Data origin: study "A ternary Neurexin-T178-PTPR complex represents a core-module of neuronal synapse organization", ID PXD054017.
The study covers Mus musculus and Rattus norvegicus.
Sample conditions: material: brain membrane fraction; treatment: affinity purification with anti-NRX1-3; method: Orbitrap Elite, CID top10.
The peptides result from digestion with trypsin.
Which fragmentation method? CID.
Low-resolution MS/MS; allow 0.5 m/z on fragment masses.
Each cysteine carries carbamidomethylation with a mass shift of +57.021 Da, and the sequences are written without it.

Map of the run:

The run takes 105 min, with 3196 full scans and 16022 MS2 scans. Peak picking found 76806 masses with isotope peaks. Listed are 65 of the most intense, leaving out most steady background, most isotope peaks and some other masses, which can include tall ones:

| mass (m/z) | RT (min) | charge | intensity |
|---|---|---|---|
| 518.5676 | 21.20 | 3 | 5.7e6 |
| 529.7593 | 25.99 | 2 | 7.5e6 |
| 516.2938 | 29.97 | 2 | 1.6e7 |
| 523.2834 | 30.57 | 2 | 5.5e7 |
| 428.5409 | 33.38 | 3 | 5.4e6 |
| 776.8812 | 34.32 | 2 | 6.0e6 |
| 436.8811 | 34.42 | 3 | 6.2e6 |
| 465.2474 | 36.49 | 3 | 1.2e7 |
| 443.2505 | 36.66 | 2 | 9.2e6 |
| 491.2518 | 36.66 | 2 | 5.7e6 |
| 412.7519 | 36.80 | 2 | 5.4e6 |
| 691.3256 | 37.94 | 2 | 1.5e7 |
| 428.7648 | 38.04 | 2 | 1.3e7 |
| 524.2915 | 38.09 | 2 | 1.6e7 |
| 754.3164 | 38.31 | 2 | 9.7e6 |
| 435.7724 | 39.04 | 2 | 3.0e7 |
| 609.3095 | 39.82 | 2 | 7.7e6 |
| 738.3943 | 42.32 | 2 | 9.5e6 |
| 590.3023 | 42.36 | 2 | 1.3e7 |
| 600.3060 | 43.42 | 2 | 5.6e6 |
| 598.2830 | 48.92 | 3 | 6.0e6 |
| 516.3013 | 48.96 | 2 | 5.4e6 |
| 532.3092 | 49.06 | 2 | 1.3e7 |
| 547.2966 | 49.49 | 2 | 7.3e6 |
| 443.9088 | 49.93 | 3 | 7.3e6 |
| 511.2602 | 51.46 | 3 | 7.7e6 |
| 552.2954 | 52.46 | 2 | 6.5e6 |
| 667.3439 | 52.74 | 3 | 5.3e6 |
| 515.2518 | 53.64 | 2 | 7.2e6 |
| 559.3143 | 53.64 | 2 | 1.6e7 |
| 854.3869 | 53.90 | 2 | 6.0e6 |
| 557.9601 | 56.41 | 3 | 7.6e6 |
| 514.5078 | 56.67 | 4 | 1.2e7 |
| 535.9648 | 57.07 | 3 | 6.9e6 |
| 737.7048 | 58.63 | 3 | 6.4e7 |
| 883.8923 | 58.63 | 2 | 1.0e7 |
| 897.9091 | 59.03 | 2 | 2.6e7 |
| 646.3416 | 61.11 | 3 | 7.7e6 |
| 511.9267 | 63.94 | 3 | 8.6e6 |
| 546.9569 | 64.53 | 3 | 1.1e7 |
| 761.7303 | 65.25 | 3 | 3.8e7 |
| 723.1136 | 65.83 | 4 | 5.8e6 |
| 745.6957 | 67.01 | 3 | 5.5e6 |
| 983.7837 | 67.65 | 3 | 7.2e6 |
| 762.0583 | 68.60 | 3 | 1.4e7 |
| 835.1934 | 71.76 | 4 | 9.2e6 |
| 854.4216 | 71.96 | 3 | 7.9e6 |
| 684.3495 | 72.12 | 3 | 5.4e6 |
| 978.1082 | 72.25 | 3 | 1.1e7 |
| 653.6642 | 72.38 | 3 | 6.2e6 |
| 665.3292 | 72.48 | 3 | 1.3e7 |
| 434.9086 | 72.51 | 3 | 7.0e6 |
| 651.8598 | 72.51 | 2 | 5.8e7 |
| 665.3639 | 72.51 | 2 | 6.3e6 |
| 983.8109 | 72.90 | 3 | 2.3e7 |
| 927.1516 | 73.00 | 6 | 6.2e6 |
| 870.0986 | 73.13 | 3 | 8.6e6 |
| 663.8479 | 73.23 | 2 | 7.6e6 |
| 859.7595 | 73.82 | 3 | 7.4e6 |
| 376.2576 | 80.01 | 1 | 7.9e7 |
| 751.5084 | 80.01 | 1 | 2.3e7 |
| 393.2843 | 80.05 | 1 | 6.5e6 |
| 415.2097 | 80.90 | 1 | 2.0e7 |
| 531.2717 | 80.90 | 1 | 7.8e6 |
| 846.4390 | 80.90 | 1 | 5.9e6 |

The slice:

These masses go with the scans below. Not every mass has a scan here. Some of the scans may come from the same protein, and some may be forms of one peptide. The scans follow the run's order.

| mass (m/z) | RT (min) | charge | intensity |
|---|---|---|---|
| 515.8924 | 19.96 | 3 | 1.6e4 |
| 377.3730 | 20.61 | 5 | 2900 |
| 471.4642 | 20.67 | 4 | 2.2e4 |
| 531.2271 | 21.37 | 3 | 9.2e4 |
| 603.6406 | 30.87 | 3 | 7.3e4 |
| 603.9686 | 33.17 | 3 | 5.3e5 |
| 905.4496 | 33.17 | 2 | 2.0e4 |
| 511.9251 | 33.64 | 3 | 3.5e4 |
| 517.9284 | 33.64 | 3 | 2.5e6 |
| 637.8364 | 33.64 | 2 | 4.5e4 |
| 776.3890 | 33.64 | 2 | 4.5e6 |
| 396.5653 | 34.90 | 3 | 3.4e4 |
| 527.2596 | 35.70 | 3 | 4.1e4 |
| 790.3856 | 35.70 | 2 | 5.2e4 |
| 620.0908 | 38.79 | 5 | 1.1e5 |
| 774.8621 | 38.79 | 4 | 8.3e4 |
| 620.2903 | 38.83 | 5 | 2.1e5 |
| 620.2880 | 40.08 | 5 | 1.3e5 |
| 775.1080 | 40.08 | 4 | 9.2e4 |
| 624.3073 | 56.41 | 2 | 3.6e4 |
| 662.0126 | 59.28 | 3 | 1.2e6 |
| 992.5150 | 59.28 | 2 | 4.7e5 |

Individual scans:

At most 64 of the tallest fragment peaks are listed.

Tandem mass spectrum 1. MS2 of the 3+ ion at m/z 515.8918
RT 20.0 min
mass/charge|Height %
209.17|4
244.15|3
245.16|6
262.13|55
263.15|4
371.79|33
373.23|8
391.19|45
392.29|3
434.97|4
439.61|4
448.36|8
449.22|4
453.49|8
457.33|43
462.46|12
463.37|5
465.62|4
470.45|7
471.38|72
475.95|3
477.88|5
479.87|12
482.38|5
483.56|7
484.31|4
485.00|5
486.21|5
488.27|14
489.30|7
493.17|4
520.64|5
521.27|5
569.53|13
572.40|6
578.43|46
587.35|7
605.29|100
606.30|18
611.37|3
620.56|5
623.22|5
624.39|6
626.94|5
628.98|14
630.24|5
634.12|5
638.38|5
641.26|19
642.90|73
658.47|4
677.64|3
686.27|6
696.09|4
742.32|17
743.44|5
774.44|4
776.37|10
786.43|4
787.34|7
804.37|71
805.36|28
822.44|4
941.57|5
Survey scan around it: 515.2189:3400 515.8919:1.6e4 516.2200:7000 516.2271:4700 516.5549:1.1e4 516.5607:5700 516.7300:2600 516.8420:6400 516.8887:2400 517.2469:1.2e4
Ion assignments:
ion	m/z
y2-18	244.15
y2-17	245.16
y2	262.13
y6^2	371.79
y3-18	373.23
y3	391.19
y3 13C	392.29
b8-18^2	462.46
b8^2	471.38
b10-18^2	569.53
b10^2	578.43
y5	605.29
y5 13C	606.30
b6-18	623.22
y11^2	638.38
b6	641.26
b11^2	642.90
b12^2	686.27
y6	742.32
y6 13C	743.44
a7	776.37
b7	804.37
b7 13C	805.36
Proposed peptides:
#1 NRDEGS[-18.0106]YHVDESR: 0.50
#2 NRD[-18.0106]EGSYHVDESR: 0.20
#3 NRDE[-18.0106]GSYHVDESR: 0.15
Source protein: Neurexin-1 (Nrxn1, Q9CS84)

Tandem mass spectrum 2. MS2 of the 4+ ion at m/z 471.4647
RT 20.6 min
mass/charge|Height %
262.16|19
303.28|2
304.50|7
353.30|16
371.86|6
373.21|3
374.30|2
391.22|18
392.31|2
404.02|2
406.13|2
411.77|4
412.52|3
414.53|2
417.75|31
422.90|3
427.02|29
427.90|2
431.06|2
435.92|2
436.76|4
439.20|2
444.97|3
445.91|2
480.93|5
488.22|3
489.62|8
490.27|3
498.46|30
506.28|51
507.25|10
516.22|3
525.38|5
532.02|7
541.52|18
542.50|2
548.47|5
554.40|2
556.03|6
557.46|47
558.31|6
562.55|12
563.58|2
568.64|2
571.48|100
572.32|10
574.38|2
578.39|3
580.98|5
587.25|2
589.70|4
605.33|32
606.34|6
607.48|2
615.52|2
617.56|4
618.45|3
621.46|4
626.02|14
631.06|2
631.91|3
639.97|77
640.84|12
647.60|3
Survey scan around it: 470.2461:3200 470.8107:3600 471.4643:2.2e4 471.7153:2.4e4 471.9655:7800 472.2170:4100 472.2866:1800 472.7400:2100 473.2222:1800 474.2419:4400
Ion assignments:
ion	m/z
y2	262.16
b5^2	353.30
y3	391.22
y3 13C	392.31
b6^2	417.75
b10^3	427.02
b12^3	498.46
y4	506.28
y4 13C	507.25
b13^3	541.52
b9^2	571.48
y5	605.33
y5 13C	606.34
b10^2	639.97
Proposed peptides:
#1 YRNRDEGSYHVDESR: 0.99
Source protein: Neurexin-1 (Nrxn1, Q9CS84)

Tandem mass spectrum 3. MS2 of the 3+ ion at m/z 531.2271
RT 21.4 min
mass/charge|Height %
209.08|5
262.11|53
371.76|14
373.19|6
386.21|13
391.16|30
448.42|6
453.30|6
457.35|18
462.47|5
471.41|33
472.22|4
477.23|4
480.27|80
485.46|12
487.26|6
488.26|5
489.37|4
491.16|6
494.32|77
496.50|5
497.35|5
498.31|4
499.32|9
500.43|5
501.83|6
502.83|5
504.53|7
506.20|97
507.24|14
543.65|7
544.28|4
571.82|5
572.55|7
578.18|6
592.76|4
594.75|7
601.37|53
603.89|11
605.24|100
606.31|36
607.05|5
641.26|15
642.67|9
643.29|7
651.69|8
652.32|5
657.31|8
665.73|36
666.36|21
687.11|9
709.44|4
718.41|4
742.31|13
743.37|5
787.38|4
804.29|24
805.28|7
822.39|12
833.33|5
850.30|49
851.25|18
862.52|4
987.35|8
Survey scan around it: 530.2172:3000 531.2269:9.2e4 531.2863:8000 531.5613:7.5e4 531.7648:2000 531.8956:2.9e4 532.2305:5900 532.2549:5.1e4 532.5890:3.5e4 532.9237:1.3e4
Relative to scan 2, this peptide measures about 291.17 Da lighter. The peaks in common include that scan's y2, y3, y4 and y5. Shifted by that mass, divided by the ion's charge: that scan's b10^2 to 494.32 (b8^2 here).
Ion assignments:
ion	m/z
y2	262.11
y6^2	371.76
y3-18	373.19
b3	386.21
y3	391.16
y7^2	453.30
b8^2	494.32
y4	506.20
y4 13C	507.24
b9^2	543.65
b10^2	601.37
y10^2	603.89
y5	605.24
y5 13C	606.31
b11^2	665.73
b6	687.11
b12^2	709.44
y6	742.31
y6 13C	743.37
b7	850.30
b7 13C	851.25
b8	987.35
Proposed peptides:
#1 NRDEGS[+27.9949]YHVDESR: 0.80
Source protein: Neurexin-1 (Nrxn1, Q9CS84), if the peptide is right

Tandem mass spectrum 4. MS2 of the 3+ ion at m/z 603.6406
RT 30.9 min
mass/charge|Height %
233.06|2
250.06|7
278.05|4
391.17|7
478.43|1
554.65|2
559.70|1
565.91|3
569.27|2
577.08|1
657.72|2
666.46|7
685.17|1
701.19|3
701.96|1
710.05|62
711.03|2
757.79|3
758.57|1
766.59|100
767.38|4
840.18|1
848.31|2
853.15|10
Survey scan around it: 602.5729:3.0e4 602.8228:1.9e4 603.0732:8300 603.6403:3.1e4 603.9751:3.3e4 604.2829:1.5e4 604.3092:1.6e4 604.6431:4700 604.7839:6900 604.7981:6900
Ion assignments:
ion	m/z
a2	250.06
b2	278.05
b3	391.17
y13^2	666.46
y14^2	710.05
y15^2	766.59
Proposed peptides:
#1 NYISNSAQSNGAVVKEK: 0.90
Source protein: Neurexin-1 (Nrxn1, Q9CS84) (or a close relative)

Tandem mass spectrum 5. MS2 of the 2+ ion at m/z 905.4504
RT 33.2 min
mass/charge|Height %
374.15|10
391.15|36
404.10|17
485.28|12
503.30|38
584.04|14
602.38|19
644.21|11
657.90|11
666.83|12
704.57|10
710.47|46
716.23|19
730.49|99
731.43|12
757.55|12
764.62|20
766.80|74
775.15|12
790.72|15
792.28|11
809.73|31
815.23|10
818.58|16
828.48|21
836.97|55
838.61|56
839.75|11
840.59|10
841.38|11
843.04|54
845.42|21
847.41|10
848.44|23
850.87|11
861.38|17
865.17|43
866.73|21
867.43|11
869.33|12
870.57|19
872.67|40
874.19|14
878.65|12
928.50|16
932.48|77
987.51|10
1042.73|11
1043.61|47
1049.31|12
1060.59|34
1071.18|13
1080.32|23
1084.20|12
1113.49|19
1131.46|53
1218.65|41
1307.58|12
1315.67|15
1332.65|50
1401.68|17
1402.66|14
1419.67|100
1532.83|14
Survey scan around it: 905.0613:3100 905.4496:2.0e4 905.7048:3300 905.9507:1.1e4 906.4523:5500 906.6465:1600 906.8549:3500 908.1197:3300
Against scan 4, the neutral mass is about 0.99 Da heavier. Shared peaks include scan 4's b3, y13^2, y14^2 and y15^2.
Ion assignments:
ion	m/z
b3-17	374.15
b3	391.15
y3	404.10
y4-18	485.28
y4	503.30
y5	602.38
y13^2	666.83
y14^2	710.47
y7	730.49
y7 13C	731.43
y15^2	766.80
y8	845.42
y16^2	848.44
b8-17	861.38
y9	932.48
y10	1060.59
b10	1080.32
y11	1131.46
y12	1218.65
b13	1307.58
y13-17	1315.67
y13	1332.65
y14-18	1401.68
y14	1419.67
y15	1532.83
Proposed peptides:
#1 NYISNSAQSN[+0.9840]GAVVKEK: 0.99
Source protein: Neurexin-1 (Nrxn1, Q9CS84) (or a close relative)

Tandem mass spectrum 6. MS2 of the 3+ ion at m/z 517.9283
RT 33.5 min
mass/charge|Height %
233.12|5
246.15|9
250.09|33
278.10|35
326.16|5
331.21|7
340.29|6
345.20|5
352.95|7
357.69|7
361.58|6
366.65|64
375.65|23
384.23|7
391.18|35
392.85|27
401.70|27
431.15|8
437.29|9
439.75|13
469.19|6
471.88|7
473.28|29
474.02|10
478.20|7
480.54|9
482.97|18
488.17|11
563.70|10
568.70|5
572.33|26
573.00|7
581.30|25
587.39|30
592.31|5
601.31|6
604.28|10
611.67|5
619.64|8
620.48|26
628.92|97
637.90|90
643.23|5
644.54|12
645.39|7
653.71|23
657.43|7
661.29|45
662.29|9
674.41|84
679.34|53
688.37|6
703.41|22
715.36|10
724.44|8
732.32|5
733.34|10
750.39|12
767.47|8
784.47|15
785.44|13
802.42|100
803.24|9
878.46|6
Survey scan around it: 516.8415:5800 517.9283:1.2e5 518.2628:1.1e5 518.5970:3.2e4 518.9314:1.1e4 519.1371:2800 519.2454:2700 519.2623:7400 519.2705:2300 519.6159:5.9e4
Relative to scan 4, the neutral mass is about 257.14 Da lighter. The peaks in common include that scan's b2 and b3. Shifted by that mass, divided by the ion's charge: scan 4's y14^2 to 581.30 (y12^2 here), y15^2 to 637.90 (y13^2 here).
Ion assignments:
ion	m/z
y2	246.15
a2	250.09
b2	278.10
y3	345.20
b7-18^2	366.65
b7^2	375.65
b3	391.18
y8-18^2	392.85
y8^2	401.70
y9^2	437.29
b8^2	439.75
y5	473.28
b4	478.20
y12-18^2	572.33
y12^2	581.30
y6	587.39
b5	592.31
b12^2	604.28
y13^2	637.90
b13^2	653.71
b6-18	661.29
y7	674.41
b6	679.34
b14^2	703.41
b7-18	732.32
b7-17	733.34
b7	750.39
y8-18	784.47
y8	802.42
y8 13C	803.24
b8	878.46
Proposed peptides:
#1 NYISNSAQSNGAVVK: 0.99
Source protein: Neurexin-1 (Nrxn1, Q9CS84) (or a close relative)

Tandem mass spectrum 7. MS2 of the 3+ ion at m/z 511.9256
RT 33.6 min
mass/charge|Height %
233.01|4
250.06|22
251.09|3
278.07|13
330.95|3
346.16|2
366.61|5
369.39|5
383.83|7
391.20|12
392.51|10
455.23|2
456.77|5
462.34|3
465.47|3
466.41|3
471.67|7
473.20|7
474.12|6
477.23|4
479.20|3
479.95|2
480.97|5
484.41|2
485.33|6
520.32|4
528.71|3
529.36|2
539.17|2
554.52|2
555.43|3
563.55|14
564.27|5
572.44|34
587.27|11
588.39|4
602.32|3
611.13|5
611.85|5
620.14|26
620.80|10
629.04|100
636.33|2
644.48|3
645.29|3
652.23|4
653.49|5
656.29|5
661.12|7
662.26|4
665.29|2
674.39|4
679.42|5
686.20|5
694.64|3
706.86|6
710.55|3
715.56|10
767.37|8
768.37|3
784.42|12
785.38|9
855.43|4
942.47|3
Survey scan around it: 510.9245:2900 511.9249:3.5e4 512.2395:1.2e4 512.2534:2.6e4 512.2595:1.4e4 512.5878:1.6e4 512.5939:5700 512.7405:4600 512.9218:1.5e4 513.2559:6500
Against scan 6, the neutral mass is about 18.01 Da lighter. Shared peaks include scan 6's b2, b3, y5 and y6. Moved by the same mass, divided by the ion's charge: that scan's y7 to 656.29, y8 to 784.42, y8^2 to 392.51, y12^2 to 572.44, y13^2 to 629.04.
Ion assignments:
ion	m/z
a2	250.06
b2	278.07
b3	391.20
y8^2	392.51
y5-18	455.23
y10^2	471.67
y5	473.20
y11^2	528.71
y12^2	572.44
y6	587.27
y6 13C	588.39
y13-18^2 or y13-17^2	620.14
y13^2	629.04
y7	656.29
y8	784.42
y9	855.43
y10	942.47
Proposed peptides:
#1 NYISNSAQS[-18.0106]NGAVVK: 0.80
Source protein: Neurexin-1 (Nrxn1, Q9CS84) (or a close relative), if the peptide is right

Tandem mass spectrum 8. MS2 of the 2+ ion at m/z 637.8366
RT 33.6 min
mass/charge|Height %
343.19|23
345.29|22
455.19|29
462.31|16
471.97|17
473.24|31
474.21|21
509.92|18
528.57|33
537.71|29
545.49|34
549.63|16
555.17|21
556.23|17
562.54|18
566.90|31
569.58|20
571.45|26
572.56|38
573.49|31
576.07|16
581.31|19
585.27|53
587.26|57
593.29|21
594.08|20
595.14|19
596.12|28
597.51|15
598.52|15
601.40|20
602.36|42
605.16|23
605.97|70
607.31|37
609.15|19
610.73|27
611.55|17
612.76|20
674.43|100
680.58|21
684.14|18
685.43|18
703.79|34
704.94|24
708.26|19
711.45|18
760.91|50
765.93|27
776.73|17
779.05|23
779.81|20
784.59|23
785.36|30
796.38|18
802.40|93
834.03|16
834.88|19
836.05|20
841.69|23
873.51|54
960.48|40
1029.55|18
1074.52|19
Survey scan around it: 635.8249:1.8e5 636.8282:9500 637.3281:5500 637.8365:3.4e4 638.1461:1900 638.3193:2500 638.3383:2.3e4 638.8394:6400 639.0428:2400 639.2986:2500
Against scan 6, this peptide measures about 277.10 Da lighter. The two peak together, so the shorter may have broken off the longer in the ion source. Recurring here: that scan's y3, y6, y7, y8 and y12^2. Shifted by that mass: scan 6's b8 to 601.40 (b6 here).
Ion assignments:
ion	m/z
y3	345.29
b5-18	455.19
b5 or y5	473.24
y12^2	581.31
y6	587.26
b6	601.40
y7	674.43
b8-17 or y8-17	785.36
y8	802.40
y9	873.51
y10	960.48
b11	1029.55
y11	1074.52
Proposed peptides:
#1 ISNSAQSNGAVVK: 0.99
Source protein: Neurexin-1 (Nrxn1, Q9CS84) (or a close relative)

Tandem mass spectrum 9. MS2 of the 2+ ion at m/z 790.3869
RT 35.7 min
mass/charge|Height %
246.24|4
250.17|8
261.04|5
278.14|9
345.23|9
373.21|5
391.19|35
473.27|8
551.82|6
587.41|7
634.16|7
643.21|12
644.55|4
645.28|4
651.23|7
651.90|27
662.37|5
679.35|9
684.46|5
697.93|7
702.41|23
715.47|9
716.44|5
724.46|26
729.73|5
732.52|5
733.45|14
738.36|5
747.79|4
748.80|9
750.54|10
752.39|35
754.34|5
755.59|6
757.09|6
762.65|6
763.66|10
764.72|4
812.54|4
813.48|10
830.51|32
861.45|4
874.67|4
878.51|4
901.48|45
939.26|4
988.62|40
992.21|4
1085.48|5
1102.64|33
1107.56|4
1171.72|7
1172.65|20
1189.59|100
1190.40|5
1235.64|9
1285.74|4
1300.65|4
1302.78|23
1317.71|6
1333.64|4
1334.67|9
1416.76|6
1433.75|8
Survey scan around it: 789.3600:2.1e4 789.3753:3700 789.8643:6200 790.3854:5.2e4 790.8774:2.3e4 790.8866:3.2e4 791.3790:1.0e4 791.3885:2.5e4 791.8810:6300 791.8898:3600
Relative to scan 6, the neutral mass is about 28.00 Da heavier. The peaks in common include that scan's b3, b6, b7, b8, y2, y3, y5 and y6. Shifted by that mass, divided by the ion's charge: that scan's y7 to 702.41, y8 to 830.51, y13^2 to 651.90.
Ion assignments:
ion	m/z
y2	246.24
a2	250.17
b2-17	261.04
b2	278.14
y3	345.23
b3-18	373.21
b3	391.19
y5	473.27
y11^2	551.82
y6	587.41
y13^2	651.90
b6-17	662.37
b6	679.35
y7-18	684.46
y7	702.41
y14-18^2	724.46
b7-18	732.52
y14^2 or b7-17	733.45
b7	750.54
y8-18	812.54
y8-17	813.48
y8	830.51
b8-17	861.45
b8	878.51
y9	901.48
y10	988.62
y11	1102.64
b10	1107.56
y12-18	1171.72
y12-17	1172.65
y12	1189.59
y12 13C	1190.40
b12	1235.64
y13-17	1285.74
y13	1302.78
b13-17	1317.71
b13	1334.67
b14-17	1416.76
b14	1433.75
Proposed peptides:
#1 NYISNSAQS[+27.9949]NGAVVK: 0.90
Source protein: Neurexin-1 (Nrxn1, Q9CS84) (or a close relative)

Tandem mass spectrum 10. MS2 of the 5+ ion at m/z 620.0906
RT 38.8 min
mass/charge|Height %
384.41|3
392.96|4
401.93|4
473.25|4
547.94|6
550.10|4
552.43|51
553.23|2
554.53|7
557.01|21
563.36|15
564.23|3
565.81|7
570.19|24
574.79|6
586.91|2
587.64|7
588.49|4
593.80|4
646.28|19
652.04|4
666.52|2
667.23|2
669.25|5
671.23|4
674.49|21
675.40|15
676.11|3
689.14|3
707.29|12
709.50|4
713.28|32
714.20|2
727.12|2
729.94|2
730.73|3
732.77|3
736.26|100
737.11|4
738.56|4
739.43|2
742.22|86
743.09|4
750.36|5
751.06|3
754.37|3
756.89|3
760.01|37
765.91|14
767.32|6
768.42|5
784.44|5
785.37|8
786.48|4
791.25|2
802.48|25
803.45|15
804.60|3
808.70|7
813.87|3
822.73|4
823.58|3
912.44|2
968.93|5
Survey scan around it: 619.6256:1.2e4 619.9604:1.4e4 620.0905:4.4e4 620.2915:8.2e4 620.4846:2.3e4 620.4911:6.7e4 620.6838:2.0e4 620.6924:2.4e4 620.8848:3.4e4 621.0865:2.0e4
Ion assignments:
ion	m/z
y16^3	570.19
b16^3	646.28
y7	674.49
b18^3	713.28
b19^3	742.22
b20^3	765.91
y8-17	785.37
y8-17 13C	786.48
y8	802.48
y8 13C	803.45
Proposed peptides:
#1 NRDEGSYHVDESRNYISNSAQSNGAVVK: 0.90
Source protein: Neurexin-1 (Nrxn1, Q9CS84)

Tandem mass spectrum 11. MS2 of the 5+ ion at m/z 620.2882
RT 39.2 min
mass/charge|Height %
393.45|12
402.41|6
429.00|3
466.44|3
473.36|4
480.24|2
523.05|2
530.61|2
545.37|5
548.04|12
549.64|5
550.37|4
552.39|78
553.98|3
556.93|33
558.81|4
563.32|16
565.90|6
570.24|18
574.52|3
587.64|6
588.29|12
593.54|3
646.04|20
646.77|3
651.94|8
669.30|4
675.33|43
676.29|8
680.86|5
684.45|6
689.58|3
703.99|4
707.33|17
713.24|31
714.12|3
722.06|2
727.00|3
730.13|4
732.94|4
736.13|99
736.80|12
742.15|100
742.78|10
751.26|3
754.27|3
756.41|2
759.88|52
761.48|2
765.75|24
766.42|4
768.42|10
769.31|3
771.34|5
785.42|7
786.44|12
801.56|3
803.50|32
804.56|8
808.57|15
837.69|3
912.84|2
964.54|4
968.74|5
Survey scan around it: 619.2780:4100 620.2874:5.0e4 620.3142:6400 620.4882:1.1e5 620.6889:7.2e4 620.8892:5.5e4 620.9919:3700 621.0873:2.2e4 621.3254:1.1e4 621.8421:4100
Compared with scan 10, this peptide measures about 0.99 Da heavier. Shared peaks include that scan's b16^3, b18^3, b19^3 and b20^3.
Ion assignments:
ion	m/z
y5	473.36
y6-18 or y16^3	570.24
y6	588.29
b16^3	646.04
b11^2	651.94
y7	675.33
y7 13C	676.29
b18^3	713.24
b19^3	742.15
b20^3	765.75
y8-18	785.42
y8-17	786.44
y8	803.50
y8 13C	804.56
b21^3	808.57
Proposed peptides:
#1 NRDEGSYHVDESRNYISNSAQSN[+0.9840]GAVVK: 0.80
Source protein: Neurexin-1 (Nrxn1, Q9CS84), if the peptide is right

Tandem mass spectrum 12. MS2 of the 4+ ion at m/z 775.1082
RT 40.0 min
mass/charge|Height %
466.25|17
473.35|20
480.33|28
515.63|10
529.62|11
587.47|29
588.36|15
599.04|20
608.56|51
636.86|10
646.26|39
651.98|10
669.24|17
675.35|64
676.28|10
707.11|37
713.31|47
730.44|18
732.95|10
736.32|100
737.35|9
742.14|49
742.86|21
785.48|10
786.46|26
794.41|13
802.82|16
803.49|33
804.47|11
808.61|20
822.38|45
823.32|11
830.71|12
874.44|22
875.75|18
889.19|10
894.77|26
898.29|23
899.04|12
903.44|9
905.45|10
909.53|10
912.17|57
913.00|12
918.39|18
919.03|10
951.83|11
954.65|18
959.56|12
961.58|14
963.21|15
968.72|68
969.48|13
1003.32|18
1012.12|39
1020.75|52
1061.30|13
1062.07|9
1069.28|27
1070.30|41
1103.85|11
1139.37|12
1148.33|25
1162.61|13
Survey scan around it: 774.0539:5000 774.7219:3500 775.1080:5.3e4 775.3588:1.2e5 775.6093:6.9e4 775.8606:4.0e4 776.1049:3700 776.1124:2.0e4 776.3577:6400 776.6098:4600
Against scan 10, the neutral mass is about 0.99 Da heavier. The peaks in common include that scan's b16^3, b18^3 and b19^3.
Ion assignments:
ion	m/z
y5	473.35
b8^2	480.33
b10^2	587.47
b15^3	608.56
b16^3	646.26
b11^2	651.98
y7	675.35
y7 13C	676.28
b18^3	713.31
b19^3	742.14
y8-17	786.46
y8	803.49
y8 13C	804.47
b7	822.38
b7 13C	823.32
b14^2	830.71
y9	874.44
b15^2	912.17
b8 or b16-18^2	959.56
y10	961.58
y18^2	963.21
b16^2	968.72
b17^2	1012.12
y19^2	1020.75
b18^2	1069.28
y20^2	1070.30
b20^2	1148.33
y12	1162.61
Proposed peptides:
#1 NRDEGSYHVDESRNYISNSAQSN[+0.9840]GAVVK: 0.99
Source protein: Neurexin-1 (Nrxn1, Q9CS84)

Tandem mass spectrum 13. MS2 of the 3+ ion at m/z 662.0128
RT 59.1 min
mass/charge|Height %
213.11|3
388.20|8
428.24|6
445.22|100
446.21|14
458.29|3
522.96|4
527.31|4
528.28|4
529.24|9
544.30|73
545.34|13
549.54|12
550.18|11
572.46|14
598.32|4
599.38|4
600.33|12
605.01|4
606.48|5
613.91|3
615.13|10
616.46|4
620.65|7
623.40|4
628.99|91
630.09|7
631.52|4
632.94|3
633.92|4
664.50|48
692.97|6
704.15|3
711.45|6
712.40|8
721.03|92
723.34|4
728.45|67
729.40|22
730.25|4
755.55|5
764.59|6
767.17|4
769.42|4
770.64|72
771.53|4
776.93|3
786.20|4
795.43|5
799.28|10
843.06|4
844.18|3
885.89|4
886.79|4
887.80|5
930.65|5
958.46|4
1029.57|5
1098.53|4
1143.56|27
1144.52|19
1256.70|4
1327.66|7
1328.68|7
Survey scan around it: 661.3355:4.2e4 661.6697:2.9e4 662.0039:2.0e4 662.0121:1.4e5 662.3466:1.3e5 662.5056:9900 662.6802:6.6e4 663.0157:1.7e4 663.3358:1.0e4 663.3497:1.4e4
Ion assignments:
ion	m/z
b2	213.11
y3	388.20
y4-17	428.24
y4	445.22
y4 13C	446.21
b4	458.29
y5-17	527.31
b5	529.24
y5	544.30
y5 13C	545.34
b11^2	572.46
b6	600.33
b12^2	628.99
b13^2	664.50
y13^2	692.97
b14^2	721.03
y7	728.45
b15^2	770.64
b16^2	799.28
b9	958.46
b10	1029.57
b11	1143.56
b11 13C	1144.52
b12	1256.70
b13	1327.66
b13 13C	1328.68
Proposed peptides:
#1 VLNMAAENDANIAIVGNVR: 0.99
Source protein: Neurexin-1 (Nrxn1, Q9CS84)

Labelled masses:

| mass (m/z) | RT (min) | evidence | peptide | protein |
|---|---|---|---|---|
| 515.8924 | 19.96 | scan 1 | NRDEGS[-18.0106]YHVDESR (site uncertain) | Nrxn1 |
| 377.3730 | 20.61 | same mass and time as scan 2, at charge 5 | YRNRDEGSYHVDESR | Nrxn1 |
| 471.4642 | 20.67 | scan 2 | YRNRDEGSYHVDESR | Nrxn1 |
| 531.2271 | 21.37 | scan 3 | NRDEGS[+27.9949]YHVDESR (uncertain) | Nrxn1, if the peptide is right |
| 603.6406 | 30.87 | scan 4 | NYISNSAQSNGAVVKEK | Nrxn1 (or a close relative) |
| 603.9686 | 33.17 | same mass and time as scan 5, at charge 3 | NYISNSAQSN[+0.9840]GAVVKEK | Nrxn1 (or a close relative) |
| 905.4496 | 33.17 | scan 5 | NYISNSAQSN[+0.9840]GAVVKEK | Nrxn1 (or a close relative) |
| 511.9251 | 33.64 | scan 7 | NYISNSAQS[-18.0106]NGAVVK (uncertain) | Nrxn1 (or a close relative), if the peptide is right |
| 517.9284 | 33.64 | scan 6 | NYISNSAQSNGAVVK | Nrxn1 (or a close relative) |
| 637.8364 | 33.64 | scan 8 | ISNSAQSNGAVVK | Nrxn1 (or a close relative) |
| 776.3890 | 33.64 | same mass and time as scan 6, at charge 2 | NYISNSAQSNGAVVK | Nrxn1 (or a close relative) |
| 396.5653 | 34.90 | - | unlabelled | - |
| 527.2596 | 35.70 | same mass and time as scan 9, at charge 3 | NYISNSAQS[+27.9949]NGAVVK | Nrxn1 (or a close relative) |
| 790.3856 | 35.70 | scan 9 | NYISNSAQS[+27.9949]NGAVVK | Nrxn1 (or a close relative) |
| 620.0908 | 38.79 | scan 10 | NRDEGSYHVDESRNYISNSAQSNGAVVK | Nrxn1 |
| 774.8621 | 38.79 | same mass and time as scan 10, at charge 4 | NRDEGSYHVDESRNYISNSAQSNGAVVK | Nrxn1 |
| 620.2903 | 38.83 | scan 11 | NRDEGSYHVDESRNYISNSAQSN[+0.9840]GAVVK (uncertain) | Nrxn1, if the peptide is right |
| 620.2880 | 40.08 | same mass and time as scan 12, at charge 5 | NRDEGSYHVDESRNYISNSAQSN[+0.9840]GAVVK | Nrxn1 |
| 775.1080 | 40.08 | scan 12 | NRDEGSYHVDESRNYISNSAQSN[+0.9840]GAVVK | Nrxn1 |
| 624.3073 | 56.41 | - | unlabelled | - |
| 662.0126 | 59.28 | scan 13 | VLNMAAENDANIAIVGNVR | Nrxn1 |
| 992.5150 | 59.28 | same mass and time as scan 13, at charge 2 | VLNMAAENDANIAIVGNVR | Nrxn1 |

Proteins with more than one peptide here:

- Scans 1, 2, 4, 5, 6, 8, 9, 10, 12 and 13: 7 peptides of Neurexin-1 (Nrxn1, Q9CS84). These scans cover residues 1314-1332 and 1462-1493 of its 1514 residues. 3 of the peptides could also come from a close relative. Scans 3, 7 and 11 may belong here too.